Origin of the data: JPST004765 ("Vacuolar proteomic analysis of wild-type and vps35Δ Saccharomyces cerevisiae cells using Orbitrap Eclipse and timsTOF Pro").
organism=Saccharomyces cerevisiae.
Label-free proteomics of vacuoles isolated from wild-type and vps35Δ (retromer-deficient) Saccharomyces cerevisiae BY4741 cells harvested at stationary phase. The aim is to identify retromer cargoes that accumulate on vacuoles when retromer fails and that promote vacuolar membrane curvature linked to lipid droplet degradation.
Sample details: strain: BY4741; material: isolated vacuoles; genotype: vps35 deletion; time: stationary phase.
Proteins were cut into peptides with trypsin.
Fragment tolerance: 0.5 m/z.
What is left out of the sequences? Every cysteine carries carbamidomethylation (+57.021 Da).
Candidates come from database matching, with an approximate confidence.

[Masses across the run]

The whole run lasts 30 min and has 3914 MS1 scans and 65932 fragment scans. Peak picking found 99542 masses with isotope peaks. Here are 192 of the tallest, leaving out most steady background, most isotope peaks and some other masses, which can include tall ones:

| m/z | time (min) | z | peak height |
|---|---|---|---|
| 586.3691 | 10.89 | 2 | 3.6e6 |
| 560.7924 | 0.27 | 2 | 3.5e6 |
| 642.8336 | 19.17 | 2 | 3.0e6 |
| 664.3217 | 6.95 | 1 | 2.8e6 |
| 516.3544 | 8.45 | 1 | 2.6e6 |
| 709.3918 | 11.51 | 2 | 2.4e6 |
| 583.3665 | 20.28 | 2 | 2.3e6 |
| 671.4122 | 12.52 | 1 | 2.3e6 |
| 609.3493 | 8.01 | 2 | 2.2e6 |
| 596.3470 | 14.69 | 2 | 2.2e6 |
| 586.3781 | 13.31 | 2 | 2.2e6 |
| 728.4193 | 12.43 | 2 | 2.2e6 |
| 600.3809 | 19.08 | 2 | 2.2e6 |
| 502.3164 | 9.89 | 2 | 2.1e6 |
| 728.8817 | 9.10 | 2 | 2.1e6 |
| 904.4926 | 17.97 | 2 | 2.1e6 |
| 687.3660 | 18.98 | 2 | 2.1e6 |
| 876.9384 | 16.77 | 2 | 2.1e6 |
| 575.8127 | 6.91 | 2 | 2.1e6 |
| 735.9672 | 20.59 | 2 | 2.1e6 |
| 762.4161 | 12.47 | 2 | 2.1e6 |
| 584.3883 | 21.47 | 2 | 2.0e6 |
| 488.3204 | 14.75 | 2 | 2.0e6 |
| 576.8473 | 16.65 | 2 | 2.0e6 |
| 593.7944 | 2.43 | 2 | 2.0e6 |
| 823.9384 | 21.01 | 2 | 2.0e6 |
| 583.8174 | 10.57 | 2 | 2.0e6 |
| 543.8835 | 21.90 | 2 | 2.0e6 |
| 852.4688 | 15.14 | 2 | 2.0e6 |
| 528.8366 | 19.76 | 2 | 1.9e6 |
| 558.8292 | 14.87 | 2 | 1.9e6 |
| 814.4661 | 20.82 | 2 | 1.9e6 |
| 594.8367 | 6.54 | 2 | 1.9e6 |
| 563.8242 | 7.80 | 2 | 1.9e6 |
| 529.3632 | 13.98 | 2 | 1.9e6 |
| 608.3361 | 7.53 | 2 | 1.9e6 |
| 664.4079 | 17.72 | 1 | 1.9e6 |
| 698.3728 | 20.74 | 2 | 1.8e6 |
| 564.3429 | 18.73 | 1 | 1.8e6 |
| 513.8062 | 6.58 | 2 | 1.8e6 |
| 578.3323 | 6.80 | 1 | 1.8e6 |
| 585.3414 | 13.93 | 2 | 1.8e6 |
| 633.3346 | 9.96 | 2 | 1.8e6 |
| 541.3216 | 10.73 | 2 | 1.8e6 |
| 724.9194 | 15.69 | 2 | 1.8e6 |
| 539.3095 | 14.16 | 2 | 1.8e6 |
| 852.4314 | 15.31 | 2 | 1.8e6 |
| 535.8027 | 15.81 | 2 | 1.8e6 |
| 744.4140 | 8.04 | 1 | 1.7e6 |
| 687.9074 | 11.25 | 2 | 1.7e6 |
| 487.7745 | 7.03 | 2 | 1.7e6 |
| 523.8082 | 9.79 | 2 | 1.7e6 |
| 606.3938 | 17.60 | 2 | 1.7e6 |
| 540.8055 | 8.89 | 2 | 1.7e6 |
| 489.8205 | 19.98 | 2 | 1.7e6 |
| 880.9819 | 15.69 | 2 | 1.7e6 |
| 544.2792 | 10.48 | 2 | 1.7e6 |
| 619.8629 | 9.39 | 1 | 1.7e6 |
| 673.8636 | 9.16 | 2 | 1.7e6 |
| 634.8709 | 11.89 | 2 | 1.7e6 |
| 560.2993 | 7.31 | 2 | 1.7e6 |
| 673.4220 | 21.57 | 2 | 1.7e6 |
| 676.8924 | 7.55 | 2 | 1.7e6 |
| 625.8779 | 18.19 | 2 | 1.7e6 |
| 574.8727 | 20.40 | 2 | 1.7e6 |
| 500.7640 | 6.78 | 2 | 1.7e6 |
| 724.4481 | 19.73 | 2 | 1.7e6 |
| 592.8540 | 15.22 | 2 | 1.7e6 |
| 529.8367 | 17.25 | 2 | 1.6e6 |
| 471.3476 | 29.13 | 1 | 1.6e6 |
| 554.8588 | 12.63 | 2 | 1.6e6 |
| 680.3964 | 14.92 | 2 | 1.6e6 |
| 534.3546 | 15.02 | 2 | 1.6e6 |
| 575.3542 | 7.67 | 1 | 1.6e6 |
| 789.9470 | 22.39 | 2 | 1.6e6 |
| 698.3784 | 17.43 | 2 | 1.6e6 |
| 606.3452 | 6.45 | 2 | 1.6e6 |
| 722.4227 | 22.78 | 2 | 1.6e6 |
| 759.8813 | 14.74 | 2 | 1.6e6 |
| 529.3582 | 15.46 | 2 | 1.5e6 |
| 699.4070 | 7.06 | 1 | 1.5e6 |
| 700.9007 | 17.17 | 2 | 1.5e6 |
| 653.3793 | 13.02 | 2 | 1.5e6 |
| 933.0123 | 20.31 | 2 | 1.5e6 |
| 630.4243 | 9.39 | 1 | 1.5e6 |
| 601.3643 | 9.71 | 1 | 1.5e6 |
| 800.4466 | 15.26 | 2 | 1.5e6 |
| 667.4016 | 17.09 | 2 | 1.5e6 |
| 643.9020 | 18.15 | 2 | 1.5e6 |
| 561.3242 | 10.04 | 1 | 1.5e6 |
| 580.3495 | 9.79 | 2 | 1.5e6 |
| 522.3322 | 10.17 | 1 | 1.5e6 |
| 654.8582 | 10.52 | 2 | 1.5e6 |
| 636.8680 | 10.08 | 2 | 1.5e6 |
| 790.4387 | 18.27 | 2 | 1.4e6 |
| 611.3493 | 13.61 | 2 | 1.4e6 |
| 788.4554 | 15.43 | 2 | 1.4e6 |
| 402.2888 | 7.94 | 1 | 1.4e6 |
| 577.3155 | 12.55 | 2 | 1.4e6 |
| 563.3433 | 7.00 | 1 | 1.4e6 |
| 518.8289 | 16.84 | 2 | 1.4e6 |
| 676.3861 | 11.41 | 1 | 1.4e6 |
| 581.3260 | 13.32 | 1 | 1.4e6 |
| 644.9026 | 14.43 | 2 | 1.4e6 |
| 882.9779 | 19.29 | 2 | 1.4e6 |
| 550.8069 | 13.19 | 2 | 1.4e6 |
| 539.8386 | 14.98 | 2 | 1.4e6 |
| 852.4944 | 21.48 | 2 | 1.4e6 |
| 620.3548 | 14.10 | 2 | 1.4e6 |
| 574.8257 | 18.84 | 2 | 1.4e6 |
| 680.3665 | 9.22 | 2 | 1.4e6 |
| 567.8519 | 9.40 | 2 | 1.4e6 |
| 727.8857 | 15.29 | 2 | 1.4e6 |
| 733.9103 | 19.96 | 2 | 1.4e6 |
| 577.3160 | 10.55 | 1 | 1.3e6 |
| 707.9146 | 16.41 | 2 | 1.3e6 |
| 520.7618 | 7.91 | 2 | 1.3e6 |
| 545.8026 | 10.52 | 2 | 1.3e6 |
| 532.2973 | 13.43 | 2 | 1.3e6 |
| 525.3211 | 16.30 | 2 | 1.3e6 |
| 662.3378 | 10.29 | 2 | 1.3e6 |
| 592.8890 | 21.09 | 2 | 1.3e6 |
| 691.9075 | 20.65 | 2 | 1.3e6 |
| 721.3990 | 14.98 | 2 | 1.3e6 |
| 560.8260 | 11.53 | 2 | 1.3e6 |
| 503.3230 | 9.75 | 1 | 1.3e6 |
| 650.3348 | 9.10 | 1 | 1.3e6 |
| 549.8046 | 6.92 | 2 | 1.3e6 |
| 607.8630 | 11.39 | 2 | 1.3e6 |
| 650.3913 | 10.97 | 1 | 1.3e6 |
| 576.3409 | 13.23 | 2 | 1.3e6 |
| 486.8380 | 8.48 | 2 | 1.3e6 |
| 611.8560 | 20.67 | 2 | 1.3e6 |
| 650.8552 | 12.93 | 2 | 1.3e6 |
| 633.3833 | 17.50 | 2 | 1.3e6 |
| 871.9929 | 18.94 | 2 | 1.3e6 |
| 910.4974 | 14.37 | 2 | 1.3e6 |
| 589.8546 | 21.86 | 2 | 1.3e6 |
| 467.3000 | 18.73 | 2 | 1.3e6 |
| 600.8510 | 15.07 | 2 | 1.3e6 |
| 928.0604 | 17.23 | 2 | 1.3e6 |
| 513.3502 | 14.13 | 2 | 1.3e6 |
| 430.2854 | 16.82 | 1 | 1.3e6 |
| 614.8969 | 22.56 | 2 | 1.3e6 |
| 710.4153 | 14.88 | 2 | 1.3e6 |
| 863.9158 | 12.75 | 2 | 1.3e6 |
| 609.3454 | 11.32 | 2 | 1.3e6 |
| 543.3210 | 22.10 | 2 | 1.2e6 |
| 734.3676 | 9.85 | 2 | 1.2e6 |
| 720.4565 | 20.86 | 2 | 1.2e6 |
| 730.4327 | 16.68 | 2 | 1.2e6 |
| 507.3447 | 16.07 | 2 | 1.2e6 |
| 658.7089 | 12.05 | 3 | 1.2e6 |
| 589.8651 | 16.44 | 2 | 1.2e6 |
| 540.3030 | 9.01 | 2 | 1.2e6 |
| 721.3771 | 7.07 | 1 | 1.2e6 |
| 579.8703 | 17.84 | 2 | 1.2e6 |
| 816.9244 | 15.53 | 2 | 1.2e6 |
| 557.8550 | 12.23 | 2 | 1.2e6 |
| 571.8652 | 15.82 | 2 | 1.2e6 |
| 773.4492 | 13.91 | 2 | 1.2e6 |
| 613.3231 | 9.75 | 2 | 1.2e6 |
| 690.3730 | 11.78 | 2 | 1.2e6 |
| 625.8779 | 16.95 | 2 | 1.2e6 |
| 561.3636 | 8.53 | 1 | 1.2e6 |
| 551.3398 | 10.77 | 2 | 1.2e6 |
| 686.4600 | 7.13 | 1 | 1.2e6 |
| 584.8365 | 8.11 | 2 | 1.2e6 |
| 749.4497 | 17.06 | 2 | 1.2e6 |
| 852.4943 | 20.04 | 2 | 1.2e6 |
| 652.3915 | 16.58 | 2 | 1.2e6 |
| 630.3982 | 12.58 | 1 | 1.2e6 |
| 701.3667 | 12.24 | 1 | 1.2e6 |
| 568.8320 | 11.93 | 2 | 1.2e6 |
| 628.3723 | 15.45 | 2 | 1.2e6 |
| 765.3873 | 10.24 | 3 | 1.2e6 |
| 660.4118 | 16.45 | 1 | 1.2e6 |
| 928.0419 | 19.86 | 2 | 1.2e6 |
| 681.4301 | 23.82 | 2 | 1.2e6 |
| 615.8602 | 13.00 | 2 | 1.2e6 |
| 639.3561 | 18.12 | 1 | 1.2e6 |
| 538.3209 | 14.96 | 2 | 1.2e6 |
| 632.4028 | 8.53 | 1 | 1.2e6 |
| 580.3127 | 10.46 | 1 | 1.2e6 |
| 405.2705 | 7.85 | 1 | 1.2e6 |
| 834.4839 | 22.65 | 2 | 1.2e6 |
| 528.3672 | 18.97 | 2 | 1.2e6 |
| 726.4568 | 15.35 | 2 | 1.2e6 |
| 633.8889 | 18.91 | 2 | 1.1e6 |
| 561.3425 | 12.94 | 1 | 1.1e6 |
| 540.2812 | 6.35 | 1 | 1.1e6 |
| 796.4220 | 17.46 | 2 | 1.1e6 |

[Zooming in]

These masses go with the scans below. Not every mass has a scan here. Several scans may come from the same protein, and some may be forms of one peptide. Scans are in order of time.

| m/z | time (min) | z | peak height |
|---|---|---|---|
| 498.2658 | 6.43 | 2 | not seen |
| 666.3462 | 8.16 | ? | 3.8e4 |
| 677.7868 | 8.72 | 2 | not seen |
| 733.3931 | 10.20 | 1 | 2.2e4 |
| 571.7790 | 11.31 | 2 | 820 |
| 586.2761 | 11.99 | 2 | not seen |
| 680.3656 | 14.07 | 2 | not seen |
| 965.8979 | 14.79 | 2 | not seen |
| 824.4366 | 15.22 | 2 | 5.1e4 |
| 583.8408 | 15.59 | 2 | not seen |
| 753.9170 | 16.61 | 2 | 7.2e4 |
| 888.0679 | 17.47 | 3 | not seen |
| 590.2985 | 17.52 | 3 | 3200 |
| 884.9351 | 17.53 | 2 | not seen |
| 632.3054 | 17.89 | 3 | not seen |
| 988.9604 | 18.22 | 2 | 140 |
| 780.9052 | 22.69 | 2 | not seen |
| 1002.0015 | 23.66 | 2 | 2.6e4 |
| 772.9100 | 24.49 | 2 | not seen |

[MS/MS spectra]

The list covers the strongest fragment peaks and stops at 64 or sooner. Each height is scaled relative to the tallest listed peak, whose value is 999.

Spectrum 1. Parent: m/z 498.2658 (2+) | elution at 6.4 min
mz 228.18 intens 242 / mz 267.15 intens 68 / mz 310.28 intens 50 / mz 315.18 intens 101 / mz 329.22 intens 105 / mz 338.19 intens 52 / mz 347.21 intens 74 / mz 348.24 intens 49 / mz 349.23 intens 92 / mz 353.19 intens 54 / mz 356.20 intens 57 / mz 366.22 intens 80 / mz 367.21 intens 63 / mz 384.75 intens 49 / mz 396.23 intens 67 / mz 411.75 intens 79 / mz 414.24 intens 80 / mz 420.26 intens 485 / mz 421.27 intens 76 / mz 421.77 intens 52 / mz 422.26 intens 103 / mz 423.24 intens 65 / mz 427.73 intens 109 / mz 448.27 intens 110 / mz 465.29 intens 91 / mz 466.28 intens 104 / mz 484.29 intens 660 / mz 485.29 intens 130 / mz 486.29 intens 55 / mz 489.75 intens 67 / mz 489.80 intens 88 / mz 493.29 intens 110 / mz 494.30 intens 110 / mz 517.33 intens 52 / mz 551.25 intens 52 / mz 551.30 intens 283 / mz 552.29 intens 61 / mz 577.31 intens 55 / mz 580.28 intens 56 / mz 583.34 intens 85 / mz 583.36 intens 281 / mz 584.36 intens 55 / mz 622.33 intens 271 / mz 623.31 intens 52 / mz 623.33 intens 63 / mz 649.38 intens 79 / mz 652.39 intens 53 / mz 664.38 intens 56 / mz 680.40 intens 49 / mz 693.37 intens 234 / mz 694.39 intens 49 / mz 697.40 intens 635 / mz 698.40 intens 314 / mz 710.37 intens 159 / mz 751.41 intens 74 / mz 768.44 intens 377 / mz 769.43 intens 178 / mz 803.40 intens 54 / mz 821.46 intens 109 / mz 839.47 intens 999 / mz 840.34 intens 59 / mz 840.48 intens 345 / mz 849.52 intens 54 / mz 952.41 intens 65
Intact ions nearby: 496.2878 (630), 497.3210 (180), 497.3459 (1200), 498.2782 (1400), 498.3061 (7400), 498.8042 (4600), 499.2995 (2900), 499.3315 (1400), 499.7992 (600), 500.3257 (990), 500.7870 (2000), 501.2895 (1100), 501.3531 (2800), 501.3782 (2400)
Leading candidate: GVAANVHEAK (very strong)
Peaks accounted for:
y3 347.21
y4 484.29
y5 583.36
y6 697.40
y6(2+) 349.23
y7 768.44
y7(2+) 384.75
y8 839.47
y8(2+) 420.26
b3 228.18
b7 649.38
b9 849.52
y3-H2O 329.22
y4-H2O 466.28
y6-NH3 680.40
y7-NH3 751.41
b5-NH3 396.23
y8-H2O or a9 821.46
y4 isotope 485.29
y5 isotope 584.36
y6 isotope 698.40
y7 isotope 769.43
y8 isotope 840.34

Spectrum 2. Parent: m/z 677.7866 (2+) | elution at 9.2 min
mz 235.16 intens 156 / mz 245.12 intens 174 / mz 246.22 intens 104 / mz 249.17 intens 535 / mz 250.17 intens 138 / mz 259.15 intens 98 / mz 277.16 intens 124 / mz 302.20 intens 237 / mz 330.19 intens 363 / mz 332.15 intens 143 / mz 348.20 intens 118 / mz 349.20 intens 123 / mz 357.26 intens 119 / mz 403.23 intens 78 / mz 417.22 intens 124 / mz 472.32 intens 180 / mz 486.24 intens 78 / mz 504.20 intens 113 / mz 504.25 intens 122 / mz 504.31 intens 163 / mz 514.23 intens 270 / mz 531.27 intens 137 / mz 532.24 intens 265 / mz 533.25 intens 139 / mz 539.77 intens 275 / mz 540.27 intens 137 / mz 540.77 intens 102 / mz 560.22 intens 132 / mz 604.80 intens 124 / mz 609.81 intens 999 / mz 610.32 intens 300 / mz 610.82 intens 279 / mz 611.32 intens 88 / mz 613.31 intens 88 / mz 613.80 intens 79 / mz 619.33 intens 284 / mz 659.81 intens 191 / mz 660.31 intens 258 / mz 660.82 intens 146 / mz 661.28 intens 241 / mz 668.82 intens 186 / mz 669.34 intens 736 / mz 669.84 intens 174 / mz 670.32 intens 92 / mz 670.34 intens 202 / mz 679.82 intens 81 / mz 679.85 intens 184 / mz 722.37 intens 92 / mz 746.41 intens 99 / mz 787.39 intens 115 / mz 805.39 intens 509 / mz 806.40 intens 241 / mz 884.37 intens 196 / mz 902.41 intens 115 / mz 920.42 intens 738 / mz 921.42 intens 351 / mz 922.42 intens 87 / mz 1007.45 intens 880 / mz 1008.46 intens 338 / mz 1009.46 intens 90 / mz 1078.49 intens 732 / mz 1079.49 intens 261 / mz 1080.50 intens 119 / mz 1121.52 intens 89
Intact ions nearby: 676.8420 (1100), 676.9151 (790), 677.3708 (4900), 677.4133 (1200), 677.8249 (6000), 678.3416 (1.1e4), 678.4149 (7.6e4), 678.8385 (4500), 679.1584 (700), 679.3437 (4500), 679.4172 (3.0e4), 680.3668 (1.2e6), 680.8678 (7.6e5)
Leading candidate: EFASDEGDEEVK (very strong)
Peaks accounted for:
y2 246.22
y4 504.31
y5 619.33
y7 805.39
y7(2+) 403.23
y8 920.42
y9 1007.45
y10 1078.49
y10(2+) 539.77
y11(2+) 613.31
b2 277.16
b3 348.20
y3-H2O 357.26
y4-H2O 486.24
y7-H2O 787.39
y8-H2O 902.41
b2-H2O 259.15
b3-H2O 330.19
b4-H2O 417.22
b5-H2O 532.24
a2 249.17
prec-H2O(2+) 668.82
y7 isotope 806.40
y8 isotope 921.42
y9 isotope 1008.46
y10 isotope 1079.49

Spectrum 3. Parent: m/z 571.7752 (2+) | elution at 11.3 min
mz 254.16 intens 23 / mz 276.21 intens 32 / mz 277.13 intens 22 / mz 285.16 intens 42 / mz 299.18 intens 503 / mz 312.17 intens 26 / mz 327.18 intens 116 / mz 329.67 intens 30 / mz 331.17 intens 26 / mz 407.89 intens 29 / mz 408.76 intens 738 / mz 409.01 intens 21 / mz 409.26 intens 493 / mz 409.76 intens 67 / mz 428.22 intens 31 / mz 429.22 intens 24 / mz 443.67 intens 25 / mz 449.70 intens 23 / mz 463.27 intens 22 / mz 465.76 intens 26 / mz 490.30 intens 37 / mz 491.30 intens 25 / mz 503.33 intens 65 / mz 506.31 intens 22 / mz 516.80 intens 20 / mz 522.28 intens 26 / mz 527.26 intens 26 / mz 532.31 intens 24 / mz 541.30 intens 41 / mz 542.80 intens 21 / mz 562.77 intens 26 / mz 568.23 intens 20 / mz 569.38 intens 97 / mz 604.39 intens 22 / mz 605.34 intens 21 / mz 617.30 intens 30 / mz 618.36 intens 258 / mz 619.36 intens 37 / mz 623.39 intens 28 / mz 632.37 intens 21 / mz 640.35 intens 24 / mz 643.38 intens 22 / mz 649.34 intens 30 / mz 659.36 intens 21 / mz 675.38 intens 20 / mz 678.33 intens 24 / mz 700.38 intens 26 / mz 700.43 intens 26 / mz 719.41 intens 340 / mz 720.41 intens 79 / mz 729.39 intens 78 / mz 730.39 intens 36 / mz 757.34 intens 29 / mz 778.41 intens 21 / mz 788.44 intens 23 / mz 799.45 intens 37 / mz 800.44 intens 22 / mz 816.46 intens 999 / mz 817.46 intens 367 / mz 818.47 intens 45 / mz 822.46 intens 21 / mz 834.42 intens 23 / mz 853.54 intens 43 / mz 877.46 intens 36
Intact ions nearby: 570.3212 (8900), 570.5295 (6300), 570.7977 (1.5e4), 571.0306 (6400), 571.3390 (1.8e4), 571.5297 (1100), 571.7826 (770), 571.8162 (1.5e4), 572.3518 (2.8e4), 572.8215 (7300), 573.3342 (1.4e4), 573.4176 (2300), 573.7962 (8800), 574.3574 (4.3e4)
Leading candidate: YYPTDNITR (very strong)
Peaks accounted for:
y2 276.21
y4 503.33
y5 618.36
y6 719.41
y7 816.46
y7(2+) 408.76
b2 327.18
b5 640.35
y7-NH3 799.45
a2 299.18
y5 isotope 619.36
y6 isotope 720.41
y7-NH3 isotope 800.44
y7 isotope 817.46

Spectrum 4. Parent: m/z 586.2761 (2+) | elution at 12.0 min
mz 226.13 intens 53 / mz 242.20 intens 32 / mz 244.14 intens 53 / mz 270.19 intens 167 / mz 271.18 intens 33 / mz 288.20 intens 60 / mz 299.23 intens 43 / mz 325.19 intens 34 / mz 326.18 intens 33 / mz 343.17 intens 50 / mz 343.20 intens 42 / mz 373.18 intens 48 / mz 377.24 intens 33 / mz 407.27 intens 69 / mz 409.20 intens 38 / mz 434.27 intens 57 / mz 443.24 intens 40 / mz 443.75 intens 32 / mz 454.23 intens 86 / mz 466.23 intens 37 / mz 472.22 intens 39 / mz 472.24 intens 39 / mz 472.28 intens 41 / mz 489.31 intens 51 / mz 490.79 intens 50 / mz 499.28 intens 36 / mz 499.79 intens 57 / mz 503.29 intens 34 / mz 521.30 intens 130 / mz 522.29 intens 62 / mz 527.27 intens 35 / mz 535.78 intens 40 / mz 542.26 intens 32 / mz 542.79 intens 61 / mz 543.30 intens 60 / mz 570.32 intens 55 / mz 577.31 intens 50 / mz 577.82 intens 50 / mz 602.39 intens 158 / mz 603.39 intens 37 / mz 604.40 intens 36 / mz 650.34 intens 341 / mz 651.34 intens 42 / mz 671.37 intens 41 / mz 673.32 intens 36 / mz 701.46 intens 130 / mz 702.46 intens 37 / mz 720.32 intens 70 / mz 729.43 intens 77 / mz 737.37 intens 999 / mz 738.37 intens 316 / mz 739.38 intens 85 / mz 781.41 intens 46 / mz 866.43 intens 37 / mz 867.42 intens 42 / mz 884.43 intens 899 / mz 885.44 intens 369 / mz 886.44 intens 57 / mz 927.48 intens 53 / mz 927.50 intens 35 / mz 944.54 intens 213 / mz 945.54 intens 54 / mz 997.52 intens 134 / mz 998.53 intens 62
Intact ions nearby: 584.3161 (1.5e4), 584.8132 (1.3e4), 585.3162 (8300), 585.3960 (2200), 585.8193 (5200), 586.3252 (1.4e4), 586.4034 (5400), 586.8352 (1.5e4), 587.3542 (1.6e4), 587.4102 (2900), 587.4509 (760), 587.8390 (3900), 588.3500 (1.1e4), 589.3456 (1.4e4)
Leading candidate: SSLFSESGTEK (very strong)
Peaks accounted for:
y3 377.24
y4 434.27
y5 521.30
y6 650.34
y7 737.37
y8 884.43
y9 997.52
b3 288.20
b5 522.29
b6 651.34
y5-H2O 503.29
y8-H2O 866.43
y8-NH3 867.42
b3-H2O 270.19
a4 407.27
y8 isotope 885.44
y9 isotope 998.53

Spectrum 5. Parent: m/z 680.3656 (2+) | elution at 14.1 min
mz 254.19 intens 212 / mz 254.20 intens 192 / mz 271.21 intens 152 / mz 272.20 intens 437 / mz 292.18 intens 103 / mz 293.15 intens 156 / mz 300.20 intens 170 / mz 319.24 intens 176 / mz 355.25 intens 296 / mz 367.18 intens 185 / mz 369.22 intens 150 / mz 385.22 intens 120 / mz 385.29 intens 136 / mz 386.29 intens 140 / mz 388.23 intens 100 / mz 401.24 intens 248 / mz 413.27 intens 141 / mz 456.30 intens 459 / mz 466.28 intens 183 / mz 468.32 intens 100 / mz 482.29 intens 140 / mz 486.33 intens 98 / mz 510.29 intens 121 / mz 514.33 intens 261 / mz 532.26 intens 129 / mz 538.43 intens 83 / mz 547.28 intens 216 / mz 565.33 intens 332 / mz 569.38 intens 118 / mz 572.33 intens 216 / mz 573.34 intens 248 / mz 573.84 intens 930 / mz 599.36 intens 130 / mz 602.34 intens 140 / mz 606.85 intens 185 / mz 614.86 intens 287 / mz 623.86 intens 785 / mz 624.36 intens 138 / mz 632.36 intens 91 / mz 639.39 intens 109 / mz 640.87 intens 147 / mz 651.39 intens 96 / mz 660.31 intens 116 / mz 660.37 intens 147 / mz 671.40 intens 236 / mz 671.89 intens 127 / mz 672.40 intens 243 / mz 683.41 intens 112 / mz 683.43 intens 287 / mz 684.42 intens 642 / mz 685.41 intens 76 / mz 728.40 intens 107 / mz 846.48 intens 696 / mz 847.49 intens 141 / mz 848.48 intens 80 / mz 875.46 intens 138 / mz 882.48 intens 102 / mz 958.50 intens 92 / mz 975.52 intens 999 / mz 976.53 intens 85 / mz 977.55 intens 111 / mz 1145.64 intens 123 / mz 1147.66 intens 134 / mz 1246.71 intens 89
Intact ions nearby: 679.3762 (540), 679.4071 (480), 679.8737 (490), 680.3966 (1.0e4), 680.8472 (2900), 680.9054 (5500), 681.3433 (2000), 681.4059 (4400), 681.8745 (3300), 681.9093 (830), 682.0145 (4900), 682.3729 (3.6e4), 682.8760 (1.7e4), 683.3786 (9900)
Leading candidate: LTGLEYNLTHAK (very strong)
Peaks accounted for:
y3 355.25
y4 456.30
y5 569.38
y6 683.43
y7 846.48
y8 975.52
y10 1145.64
y10(2+) 573.34
y11 1246.71
y11(2+) 623.86
b3 272.20
b4 385.29
b5 514.33
y8-NH3 958.50
b3-H2O 254.19
b4-H2O 367.18
a5 486.33
a9 977.55
prec-H2O(2+) 671.40
y7 isotope 847.49
y8 isotope 976.53

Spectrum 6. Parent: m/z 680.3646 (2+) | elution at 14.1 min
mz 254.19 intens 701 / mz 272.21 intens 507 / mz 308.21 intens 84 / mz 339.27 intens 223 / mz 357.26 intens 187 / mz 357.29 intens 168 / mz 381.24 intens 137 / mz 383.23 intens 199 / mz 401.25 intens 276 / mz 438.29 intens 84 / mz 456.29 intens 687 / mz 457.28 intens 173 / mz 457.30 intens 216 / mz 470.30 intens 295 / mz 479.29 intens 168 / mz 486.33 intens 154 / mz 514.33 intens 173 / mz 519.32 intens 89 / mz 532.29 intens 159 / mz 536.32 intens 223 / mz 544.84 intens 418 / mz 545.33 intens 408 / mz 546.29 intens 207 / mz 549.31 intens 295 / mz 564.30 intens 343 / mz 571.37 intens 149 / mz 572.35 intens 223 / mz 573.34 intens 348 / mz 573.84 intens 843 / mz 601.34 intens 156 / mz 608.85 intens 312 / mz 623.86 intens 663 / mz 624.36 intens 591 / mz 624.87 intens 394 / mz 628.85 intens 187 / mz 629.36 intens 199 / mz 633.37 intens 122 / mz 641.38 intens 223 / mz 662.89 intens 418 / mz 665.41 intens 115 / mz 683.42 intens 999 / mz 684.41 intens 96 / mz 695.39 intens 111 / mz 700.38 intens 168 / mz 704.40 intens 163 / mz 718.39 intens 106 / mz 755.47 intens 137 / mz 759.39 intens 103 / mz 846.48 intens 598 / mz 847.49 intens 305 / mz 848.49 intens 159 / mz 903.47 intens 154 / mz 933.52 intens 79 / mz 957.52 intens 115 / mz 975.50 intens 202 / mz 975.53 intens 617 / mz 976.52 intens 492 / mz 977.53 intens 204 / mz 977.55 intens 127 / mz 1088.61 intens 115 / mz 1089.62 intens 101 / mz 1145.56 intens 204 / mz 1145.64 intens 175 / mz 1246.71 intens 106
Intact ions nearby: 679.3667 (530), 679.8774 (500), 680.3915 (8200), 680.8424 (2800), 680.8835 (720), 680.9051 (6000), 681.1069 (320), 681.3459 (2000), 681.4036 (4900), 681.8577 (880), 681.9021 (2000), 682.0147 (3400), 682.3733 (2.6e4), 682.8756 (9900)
The same precursor as scan 5 and at about the same time. The peaks in common include scan 5's y4, y6, y7, y8, y10, y10(2+), y11 and y11(2+).
Leading candidate: LTGLEYNLTHAK (very strong)
Peaks accounted for:
y4 456.29
y6 683.42
y7 846.48
y8 975.53
y9 1088.61
y9(2+) 544.84
y10 1145.56
y10(2+) 573.34
y11 1246.71
y11(2+) 623.86
b3 272.21
b5 514.33
y4-H2O 438.29
y6-H2O 665.41
y8-H2O 957.52
b3-H2O 254.19
a4 357.26
a5 486.33
y4 isotope 457.28
y6 isotope 684.41
y7 isotope 847.49
y8 isotope 976.52
y9 isotope 1089.62

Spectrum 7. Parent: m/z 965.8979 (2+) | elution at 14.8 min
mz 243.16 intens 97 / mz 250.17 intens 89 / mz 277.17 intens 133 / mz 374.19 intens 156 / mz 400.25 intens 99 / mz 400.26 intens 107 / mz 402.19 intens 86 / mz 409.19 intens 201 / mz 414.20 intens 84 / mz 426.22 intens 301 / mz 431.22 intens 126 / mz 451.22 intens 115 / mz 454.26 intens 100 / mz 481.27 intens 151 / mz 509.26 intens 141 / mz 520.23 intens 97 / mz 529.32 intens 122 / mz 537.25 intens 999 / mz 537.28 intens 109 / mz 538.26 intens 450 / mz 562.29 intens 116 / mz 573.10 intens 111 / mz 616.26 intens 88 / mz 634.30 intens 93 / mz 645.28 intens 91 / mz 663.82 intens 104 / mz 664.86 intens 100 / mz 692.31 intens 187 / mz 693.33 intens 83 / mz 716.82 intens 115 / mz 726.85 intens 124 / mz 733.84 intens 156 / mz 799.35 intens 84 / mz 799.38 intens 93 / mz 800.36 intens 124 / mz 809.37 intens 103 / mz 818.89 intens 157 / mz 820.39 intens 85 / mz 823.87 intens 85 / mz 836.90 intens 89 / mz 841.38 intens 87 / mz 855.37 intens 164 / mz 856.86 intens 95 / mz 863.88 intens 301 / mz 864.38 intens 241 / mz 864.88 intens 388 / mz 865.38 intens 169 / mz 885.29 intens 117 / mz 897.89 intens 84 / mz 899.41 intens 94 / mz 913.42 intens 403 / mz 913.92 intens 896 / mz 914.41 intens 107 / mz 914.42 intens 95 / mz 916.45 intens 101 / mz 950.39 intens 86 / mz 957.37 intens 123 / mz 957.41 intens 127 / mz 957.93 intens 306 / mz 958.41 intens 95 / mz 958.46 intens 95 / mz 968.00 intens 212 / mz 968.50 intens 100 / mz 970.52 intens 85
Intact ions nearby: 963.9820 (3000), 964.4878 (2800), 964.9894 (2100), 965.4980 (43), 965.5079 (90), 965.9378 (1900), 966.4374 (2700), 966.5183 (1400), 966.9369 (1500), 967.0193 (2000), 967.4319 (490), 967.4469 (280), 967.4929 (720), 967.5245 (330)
Leading candidate: YMNQPSENHEGYFEVS (very strong)
Peaks accounted for:
y4 481.27
b3 409.19
b4 537.25
b5 634.30
b14(2+) 863.88
b15(2+) 913.42
b2-H2O 277.17
b4-NH3 520.23
b5-H2O 616.26
a4 509.26

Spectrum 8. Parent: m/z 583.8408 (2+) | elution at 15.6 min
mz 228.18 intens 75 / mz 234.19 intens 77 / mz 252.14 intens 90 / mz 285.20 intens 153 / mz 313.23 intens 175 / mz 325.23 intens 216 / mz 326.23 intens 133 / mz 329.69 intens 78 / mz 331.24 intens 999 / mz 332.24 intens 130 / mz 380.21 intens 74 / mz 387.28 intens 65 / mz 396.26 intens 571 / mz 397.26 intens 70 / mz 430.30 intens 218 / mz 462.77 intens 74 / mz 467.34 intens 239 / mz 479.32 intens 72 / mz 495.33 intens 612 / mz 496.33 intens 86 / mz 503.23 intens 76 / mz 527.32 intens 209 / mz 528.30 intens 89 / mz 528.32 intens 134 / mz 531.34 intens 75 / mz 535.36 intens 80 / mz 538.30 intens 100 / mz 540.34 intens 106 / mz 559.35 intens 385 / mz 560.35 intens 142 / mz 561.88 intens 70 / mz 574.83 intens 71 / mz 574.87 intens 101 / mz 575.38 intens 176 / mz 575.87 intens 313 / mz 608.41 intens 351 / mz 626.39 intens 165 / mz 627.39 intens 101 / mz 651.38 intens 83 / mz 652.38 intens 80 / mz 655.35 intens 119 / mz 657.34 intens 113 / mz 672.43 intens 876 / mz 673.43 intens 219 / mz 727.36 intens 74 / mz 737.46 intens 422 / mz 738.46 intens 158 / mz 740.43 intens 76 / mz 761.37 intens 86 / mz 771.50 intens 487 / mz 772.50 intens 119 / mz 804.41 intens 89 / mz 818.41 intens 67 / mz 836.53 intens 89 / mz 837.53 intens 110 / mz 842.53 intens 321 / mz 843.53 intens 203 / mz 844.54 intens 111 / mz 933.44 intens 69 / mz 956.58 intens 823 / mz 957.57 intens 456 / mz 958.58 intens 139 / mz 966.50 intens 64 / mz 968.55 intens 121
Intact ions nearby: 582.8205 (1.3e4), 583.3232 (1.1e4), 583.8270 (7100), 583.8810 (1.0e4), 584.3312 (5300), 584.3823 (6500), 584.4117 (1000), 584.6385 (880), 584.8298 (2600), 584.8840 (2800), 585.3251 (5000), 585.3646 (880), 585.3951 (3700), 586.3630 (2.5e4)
Leading candidate: PINAVIEVPSK (very strong)
Peaks accounted for:
y2 234.19
y3 331.24
y4 430.30
y5 559.35
y6 672.43
y7 771.50
y8 842.53
y9 956.58
y10(2+) 535.36
b3 325.23
b4 396.26
b5 495.33
b6 608.41
b7 737.46
b8 836.53
b9 933.44
y3-H2O 313.23
y6-NH3 655.35
b8-H2O 818.41
a5 467.34
prec-H2O(2+) 574.87
b4 isotope 397.26
b5 isotope 496.33
y5 isotope 560.35
y6 isotope 673.43
b7 isotope 738.46
y7 isotope 772.50
y8 isotope 843.53
y9 isotope 957.57

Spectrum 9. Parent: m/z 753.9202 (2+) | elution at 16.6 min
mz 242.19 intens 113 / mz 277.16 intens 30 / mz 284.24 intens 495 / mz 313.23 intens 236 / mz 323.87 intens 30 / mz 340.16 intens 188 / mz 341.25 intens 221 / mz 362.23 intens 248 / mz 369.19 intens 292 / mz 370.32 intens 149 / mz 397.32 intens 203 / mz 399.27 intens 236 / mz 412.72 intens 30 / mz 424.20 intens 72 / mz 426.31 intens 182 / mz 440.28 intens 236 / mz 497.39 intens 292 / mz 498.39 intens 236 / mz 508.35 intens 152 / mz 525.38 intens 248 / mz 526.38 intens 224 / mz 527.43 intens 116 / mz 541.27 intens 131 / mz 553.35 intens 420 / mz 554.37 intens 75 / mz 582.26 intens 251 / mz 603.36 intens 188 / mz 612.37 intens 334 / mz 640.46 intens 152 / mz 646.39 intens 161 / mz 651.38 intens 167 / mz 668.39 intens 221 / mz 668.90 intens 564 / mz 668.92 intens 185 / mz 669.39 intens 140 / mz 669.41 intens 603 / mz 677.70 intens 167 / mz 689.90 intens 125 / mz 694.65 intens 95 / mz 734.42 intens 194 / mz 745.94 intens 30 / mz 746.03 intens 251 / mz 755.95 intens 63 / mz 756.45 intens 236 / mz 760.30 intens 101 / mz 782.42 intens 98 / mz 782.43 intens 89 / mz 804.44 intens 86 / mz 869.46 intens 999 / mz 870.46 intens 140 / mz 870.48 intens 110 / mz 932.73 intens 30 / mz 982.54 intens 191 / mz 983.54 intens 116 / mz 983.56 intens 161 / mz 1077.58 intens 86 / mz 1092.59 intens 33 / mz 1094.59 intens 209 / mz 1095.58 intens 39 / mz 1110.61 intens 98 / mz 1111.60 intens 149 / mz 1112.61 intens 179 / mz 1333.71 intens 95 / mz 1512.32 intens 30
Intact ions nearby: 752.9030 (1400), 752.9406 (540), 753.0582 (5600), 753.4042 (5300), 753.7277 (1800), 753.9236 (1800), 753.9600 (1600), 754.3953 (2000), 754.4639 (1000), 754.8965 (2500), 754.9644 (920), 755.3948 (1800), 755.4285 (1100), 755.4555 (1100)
Leading candidate: IGLIQLSNDQHLR (very strong)
Peaks accounted for:
y4 553.35
y5 668.39
y6 782.42
y7 869.46
y8 982.54
y9 1110.61
y10(2+) 612.37
y11(2+) 668.90
b3 284.24
b4 397.32
b5 525.38
y5-NH3 651.38
y9-H2O 1092.59
b5-NH3 508.35
a5 497.39
y4 isotope 554.37
y7 isotope 870.46
y8 isotope 983.54

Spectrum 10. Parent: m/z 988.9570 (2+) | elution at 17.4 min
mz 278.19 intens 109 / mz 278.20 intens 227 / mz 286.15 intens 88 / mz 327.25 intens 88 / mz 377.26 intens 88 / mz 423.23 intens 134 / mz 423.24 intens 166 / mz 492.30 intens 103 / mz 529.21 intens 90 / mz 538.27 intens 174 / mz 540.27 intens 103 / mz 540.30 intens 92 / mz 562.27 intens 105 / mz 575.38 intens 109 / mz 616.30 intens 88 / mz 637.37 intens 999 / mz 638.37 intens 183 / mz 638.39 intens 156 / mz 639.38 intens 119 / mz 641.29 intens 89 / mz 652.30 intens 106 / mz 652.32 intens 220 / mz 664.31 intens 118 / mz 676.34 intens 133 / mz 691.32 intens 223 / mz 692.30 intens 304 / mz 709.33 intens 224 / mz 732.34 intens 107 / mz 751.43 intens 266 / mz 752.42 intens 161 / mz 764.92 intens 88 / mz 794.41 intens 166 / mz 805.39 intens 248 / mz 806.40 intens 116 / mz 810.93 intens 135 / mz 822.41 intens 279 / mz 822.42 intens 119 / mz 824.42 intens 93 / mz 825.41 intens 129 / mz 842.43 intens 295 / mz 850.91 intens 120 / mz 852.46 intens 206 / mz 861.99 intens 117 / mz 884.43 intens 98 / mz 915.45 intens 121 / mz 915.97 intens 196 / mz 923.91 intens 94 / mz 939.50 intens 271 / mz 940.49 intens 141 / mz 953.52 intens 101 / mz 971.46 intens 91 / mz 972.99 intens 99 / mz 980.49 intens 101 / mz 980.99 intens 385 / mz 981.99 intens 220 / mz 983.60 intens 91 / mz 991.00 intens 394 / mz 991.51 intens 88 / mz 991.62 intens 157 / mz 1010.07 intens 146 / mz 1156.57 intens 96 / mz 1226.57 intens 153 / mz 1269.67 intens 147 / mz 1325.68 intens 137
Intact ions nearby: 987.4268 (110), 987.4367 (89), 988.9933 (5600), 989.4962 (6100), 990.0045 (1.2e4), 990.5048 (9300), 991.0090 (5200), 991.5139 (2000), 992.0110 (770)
Leading candidate: FFQDNGLSESTNPYVMK (very strong)
Peaks accounted for:
y2 278.20
y3 377.26
y4 540.27
y5 637.37
y6 751.43
y7 852.46
y8 939.50
y12 1325.68
y16(2+) 915.45
b3 423.24
b4 538.27
b5 652.32
b6 709.33
b7 822.41
b11 1226.57
b6-H2O 691.32
b6-NH3 692.30
b7-NH3 805.39
a7 794.41
y5 isotope 638.37
y6 isotope 752.42
b7-NH3 isotope 806.40
y8 isotope 940.49

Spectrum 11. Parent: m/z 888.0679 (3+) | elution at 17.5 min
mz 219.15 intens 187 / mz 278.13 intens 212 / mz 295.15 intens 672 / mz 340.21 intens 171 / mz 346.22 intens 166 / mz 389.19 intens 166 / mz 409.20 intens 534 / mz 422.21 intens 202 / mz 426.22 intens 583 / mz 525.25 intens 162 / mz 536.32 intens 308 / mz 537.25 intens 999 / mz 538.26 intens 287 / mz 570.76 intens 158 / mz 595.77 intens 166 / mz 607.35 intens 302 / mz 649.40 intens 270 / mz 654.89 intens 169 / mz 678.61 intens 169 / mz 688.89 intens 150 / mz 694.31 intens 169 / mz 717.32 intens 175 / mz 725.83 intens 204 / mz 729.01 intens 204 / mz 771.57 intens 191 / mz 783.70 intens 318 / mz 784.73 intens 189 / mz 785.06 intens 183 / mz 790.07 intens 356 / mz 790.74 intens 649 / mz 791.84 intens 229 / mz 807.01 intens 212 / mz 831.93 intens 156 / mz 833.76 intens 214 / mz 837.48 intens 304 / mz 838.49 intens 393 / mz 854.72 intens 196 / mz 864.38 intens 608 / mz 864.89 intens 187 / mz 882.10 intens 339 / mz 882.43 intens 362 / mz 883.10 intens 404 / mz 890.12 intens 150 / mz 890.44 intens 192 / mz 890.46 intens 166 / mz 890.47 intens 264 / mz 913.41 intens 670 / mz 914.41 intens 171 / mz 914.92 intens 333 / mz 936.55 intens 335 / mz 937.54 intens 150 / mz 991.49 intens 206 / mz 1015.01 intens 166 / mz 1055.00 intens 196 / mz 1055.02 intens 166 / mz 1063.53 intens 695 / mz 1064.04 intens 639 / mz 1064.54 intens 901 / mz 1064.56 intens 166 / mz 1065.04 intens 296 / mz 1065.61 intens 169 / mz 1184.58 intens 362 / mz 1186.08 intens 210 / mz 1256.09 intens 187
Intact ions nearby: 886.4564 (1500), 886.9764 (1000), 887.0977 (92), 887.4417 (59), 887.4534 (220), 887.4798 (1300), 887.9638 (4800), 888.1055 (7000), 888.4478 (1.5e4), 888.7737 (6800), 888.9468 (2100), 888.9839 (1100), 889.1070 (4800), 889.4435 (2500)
Against scan 7, this peptide measures about 731.40 Da heavier. Recurring here: that scan's b3, b4 and b15(2+).
Leading candidate: YMNQPSENHEGYFEVSTIQNFK (very strong)
Peaks accounted for:
y4 536.32
y5 649.40
y7 837.48
y8 936.55
y9 1065.61
y17(2+) 1015.01
y18(2+) 1063.53
y20(2+) 1184.58
y20(3+) 790.07
y21(3+) 833.76
b2 295.15
b3 409.20
b4 537.25
b12(2+) 725.83
b15(2+) 913.41
prec-H2O(3+) 882.43
b4 isotope 538.26
y8 isotope 937.54

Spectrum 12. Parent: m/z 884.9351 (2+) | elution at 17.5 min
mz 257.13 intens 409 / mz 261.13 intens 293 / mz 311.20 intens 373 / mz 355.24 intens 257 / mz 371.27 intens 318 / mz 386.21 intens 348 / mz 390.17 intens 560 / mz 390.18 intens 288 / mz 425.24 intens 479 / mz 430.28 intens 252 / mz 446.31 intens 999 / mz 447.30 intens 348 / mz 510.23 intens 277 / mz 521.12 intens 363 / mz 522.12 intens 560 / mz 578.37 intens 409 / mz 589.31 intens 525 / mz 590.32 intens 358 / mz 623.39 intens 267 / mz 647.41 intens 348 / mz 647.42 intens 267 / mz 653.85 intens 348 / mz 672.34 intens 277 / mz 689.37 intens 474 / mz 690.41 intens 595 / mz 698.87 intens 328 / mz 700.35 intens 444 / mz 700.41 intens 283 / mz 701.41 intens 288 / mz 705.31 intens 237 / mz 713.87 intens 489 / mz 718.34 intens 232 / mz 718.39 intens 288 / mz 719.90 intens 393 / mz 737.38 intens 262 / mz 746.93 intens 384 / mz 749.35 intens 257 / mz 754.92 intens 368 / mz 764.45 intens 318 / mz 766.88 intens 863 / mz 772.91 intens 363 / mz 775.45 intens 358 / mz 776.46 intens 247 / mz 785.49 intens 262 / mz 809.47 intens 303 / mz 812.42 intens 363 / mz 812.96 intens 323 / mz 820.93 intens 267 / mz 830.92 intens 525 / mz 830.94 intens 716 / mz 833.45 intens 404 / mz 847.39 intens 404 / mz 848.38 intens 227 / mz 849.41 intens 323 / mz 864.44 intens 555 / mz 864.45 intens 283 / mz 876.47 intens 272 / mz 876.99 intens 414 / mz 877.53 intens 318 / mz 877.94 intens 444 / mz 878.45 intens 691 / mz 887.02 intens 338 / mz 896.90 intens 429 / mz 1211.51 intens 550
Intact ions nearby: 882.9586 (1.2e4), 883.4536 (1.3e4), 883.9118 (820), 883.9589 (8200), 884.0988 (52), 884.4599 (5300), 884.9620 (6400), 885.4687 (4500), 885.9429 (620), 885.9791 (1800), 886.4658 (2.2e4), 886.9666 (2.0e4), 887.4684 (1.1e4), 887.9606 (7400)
Leading candidate: MEEAKEELYSIIGEK (very strong)
Peaks accounted for:
y4 446.31
y7 809.47
y13(2+) 754.92
b2 261.13
b3 390.17
b5 589.31
b6 718.39
b7 847.39
b6-H2O 700.35
y12(2+) or a6 690.41
y4 isotope 447.30
b7 isotope 848.38

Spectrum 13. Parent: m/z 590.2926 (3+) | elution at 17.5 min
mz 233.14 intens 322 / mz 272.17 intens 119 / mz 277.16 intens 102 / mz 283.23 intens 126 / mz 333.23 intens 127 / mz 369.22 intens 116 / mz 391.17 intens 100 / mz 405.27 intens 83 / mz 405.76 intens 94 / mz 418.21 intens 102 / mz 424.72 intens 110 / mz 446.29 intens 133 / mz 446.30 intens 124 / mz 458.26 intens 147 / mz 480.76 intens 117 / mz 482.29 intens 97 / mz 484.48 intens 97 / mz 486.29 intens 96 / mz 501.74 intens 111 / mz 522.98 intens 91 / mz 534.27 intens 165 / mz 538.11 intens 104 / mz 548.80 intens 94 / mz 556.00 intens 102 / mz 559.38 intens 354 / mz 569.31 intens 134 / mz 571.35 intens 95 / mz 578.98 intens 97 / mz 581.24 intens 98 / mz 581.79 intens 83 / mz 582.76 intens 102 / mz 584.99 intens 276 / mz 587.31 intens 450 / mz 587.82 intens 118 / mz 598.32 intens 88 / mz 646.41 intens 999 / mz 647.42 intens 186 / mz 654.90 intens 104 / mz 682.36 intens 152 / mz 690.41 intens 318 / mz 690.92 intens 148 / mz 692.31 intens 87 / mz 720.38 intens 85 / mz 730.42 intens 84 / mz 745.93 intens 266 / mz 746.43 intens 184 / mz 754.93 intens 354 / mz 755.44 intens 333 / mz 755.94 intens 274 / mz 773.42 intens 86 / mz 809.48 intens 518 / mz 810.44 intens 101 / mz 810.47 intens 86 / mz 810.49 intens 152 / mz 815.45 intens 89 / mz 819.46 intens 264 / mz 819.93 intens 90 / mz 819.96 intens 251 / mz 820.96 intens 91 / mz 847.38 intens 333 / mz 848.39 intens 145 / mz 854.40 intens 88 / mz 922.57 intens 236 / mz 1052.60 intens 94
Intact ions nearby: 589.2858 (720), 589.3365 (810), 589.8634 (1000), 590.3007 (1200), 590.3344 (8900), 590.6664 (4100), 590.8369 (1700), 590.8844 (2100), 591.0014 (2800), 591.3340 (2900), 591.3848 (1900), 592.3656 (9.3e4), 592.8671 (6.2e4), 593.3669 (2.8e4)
The same neutral mass as scan 12, in a different charge state and at about the same time. The peaks in common include that scan's b7, y4, y7 and y13(2+).
Leading candidate: MEEAKEELYSIIGEK (very strong)
Peaks accounted for:
y3 333.23
y4 446.29
y5 559.38
y6 646.41
y7 809.48
y7(2+) 405.27
y8 922.57
y11(2+) 654.90
y12(2+) 690.41
y13(2+) 754.93
y14(2+) 819.46
b7 847.38
b8(2+) 480.76
a2 233.14
y6 isotope 647.42
y7 isotope 810.44
b7 isotope 848.39

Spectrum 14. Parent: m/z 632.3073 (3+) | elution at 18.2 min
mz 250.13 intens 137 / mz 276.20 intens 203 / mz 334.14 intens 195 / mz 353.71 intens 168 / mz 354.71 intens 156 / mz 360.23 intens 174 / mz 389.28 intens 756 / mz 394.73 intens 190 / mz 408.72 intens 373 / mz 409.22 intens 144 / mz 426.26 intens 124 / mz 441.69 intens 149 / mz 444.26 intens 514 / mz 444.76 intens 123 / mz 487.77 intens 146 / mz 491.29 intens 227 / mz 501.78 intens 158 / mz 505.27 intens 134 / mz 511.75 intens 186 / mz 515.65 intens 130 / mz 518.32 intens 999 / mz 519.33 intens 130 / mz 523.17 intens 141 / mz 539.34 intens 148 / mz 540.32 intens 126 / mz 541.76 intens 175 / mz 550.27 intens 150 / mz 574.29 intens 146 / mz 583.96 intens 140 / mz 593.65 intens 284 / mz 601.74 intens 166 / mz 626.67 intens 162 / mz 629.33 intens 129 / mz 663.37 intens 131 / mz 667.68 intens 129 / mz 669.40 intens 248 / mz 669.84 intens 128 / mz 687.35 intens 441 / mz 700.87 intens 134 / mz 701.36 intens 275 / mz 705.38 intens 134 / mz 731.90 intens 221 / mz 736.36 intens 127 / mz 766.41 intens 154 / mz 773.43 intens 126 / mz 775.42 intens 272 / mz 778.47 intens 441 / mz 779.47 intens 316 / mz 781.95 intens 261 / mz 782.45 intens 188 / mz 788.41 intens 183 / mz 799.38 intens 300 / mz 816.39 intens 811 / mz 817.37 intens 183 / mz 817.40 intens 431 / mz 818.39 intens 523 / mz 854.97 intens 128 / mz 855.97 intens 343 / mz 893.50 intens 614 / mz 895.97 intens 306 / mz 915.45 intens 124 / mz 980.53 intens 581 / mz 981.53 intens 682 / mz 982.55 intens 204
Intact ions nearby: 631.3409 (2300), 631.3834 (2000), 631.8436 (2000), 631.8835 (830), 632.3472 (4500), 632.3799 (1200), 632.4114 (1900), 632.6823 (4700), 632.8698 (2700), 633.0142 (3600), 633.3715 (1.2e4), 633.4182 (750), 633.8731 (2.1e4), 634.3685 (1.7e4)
Leading candidate: DAM[Oxidation]KPQEVSDFLELEK (very strong)
Peaks accounted for:
y2 276.20
y3 389.28
y4 518.32
y6 778.47
y7 893.50
y8 980.53
y14(2+) 854.97
b3 334.14
b6 687.35
b7 816.39
b7(2+) 408.72
b8 915.45
b9(2+) 501.78
b4-H2O 444.26
b7-NH3 799.38
b10-H2O(2+) 550.27
a7 788.41
prec-H2O(3+) 626.67
y4 isotope 519.33
b7 isotope 817.37

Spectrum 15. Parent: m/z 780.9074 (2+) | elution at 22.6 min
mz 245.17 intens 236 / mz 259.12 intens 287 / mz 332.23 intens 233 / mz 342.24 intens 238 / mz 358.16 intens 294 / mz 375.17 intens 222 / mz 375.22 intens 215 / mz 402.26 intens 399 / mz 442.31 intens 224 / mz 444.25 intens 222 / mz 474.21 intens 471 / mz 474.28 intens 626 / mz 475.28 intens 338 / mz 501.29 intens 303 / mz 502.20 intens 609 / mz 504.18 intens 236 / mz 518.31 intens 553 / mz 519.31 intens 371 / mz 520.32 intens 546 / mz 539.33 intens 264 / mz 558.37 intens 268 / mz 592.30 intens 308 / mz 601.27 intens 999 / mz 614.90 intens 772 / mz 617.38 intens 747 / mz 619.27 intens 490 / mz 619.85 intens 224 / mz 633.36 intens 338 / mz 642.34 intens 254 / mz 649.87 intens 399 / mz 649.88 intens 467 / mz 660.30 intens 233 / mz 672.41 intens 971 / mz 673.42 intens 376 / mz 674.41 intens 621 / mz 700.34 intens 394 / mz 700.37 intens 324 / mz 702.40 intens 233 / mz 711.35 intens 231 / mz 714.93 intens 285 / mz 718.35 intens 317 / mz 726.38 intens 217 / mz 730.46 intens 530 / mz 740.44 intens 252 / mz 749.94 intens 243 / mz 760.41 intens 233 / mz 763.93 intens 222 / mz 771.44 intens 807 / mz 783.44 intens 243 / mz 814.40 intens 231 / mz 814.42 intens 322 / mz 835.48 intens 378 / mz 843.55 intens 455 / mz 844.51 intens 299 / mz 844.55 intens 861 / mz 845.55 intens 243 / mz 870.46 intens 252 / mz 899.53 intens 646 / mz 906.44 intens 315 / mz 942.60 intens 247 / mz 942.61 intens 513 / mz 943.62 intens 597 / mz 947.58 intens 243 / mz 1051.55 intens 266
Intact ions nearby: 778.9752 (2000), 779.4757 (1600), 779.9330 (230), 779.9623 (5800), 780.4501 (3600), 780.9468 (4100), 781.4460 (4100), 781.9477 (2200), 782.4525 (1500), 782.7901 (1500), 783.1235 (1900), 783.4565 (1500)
Leading candidate: EM[Oxidation]ENVVLLVWANK (very strong)
Peaks accounted for:
y3 332.23
y4 518.31
y5 617.38
y6 730.46
y7 843.55
y8 942.61
b4 520.32
b5 619.27
b6 718.35
b2-H2O 259.12
b4-H2O 502.20
b5-H2O 601.27
b6-H2O 700.34
b7-NH3 814.40
y7 isotope 844.51

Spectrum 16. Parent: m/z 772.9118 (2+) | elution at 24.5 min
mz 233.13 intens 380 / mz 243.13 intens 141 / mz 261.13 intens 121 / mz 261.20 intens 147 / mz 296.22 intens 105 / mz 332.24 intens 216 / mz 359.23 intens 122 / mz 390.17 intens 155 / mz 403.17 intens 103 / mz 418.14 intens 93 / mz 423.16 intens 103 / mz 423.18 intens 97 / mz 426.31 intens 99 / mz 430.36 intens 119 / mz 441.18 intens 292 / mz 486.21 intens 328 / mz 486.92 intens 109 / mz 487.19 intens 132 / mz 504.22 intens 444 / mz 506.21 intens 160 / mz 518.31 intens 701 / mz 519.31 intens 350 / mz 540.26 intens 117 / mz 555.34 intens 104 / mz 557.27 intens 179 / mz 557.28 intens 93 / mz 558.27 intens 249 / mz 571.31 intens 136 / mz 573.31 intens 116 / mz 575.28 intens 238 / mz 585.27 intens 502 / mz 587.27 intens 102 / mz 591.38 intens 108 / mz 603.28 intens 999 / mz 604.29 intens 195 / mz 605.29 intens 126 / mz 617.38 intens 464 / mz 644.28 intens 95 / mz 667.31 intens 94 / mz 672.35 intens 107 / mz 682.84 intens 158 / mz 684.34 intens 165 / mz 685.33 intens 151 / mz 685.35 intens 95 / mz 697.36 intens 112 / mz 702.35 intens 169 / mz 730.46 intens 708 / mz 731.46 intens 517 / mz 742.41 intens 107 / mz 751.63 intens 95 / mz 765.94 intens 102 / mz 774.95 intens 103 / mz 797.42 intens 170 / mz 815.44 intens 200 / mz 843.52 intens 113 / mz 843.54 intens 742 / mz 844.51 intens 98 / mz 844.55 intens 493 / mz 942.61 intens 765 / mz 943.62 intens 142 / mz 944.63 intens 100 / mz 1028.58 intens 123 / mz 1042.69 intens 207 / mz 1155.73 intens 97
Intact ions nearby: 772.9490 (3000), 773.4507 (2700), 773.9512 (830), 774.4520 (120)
Against scan 15, the neutral mass is about 15.99 Da lighter. Recurring here: that scan's y3, y4, y5, y6, y7 and y8. Moved by the same mass: that scan's b4 to 504.22, b5 to 603.28, b6 to 702.35.
Leading candidate: EMENVVLLVWANK (very strong)
Peaks accounted for:
y3 332.24
y4 518.31
y5 617.38
y6 730.46
y7 843.54
y8 942.61
y10 1155.73
b3 390.17
b4 504.22
b5 603.28
b6 702.35
b7 815.44
b2-H2O 243.13
b4-H2O 486.21
b5-H2O 585.27
b6-H2O 684.34
b7-H2O 797.42
a2 233.13
a5 575.28
b2 or y2 261.13
b5 isotope 604.29
y7 isotope 844.51
y8 isotope 943.62

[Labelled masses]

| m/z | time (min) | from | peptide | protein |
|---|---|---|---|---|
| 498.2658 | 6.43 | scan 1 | GVAANVHEAK | SCP160 |
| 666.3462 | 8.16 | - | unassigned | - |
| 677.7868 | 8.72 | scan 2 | EFASDEGDEEVK | SCP160 |
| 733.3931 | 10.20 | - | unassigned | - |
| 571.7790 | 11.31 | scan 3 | YYPTDNITR | SSU1 |
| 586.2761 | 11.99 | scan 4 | SSLFSESGTEK | SSU1 |
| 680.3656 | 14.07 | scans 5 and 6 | LTGLEYNLTHAK | SCP160 |
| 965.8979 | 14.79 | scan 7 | YMNQPSENHEGYFEVS | STE13 |
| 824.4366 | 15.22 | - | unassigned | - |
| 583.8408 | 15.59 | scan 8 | PINAVIEVPSK | SCP160 |
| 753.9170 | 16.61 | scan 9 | IGLIQLSNDQHLR | JEM1 |
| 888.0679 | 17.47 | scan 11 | YMNQPSENHEGYFEVSTIQNFK | STE13 |
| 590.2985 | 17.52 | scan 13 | MEEAKEELYSIIGEK | ARF3 |
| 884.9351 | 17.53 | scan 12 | MEEAKEELYSIIGEK | ARF3 |
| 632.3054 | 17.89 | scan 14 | DAM[Oxidation]KPQEVSDFLELEK | ARF3 |
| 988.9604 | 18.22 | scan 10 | FFQDNGLSESTNPYVMK | JEM1 |
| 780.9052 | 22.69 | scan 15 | EM[Oxidation]ENVVLLVWANK | ARF3 |
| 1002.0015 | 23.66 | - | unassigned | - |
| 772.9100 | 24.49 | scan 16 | EMENVVLLVWANK | ARF3 |

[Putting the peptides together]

- Scans 1, 2, 5, 6 and 8: 4 peptides of Protein SCP160 (SCP160, P06105). These scans cover residues 158-167, 177-187, 279-290 and 688-699 of its 1222 residues.
- Scans 3 and 4: 2 peptides of Sulfite efflux pump SSU1 (SSU1, P41930). These scans cover residues 283-291 and 423-433 of its 458 residues.
- Scans 7 and 11: 2 peptides of Dipeptidyl aminopeptidase A (STE13, P33894). These scans cover residues 826-847 of its 931 residues.
- Scans 9 and 10: 2 peptides of DnaJ-like chaperone JEM1 (JEM1, P40358). These scans cover residues 83-95 and 471-487 of its 645 residues.
- Scans 12, 13, 14, 15 and 16: 3 peptides of ADP-ribosylation factor 3 (ARF3, P40994). These scans cover residues 100-127 and 132-147 of its 183 residues.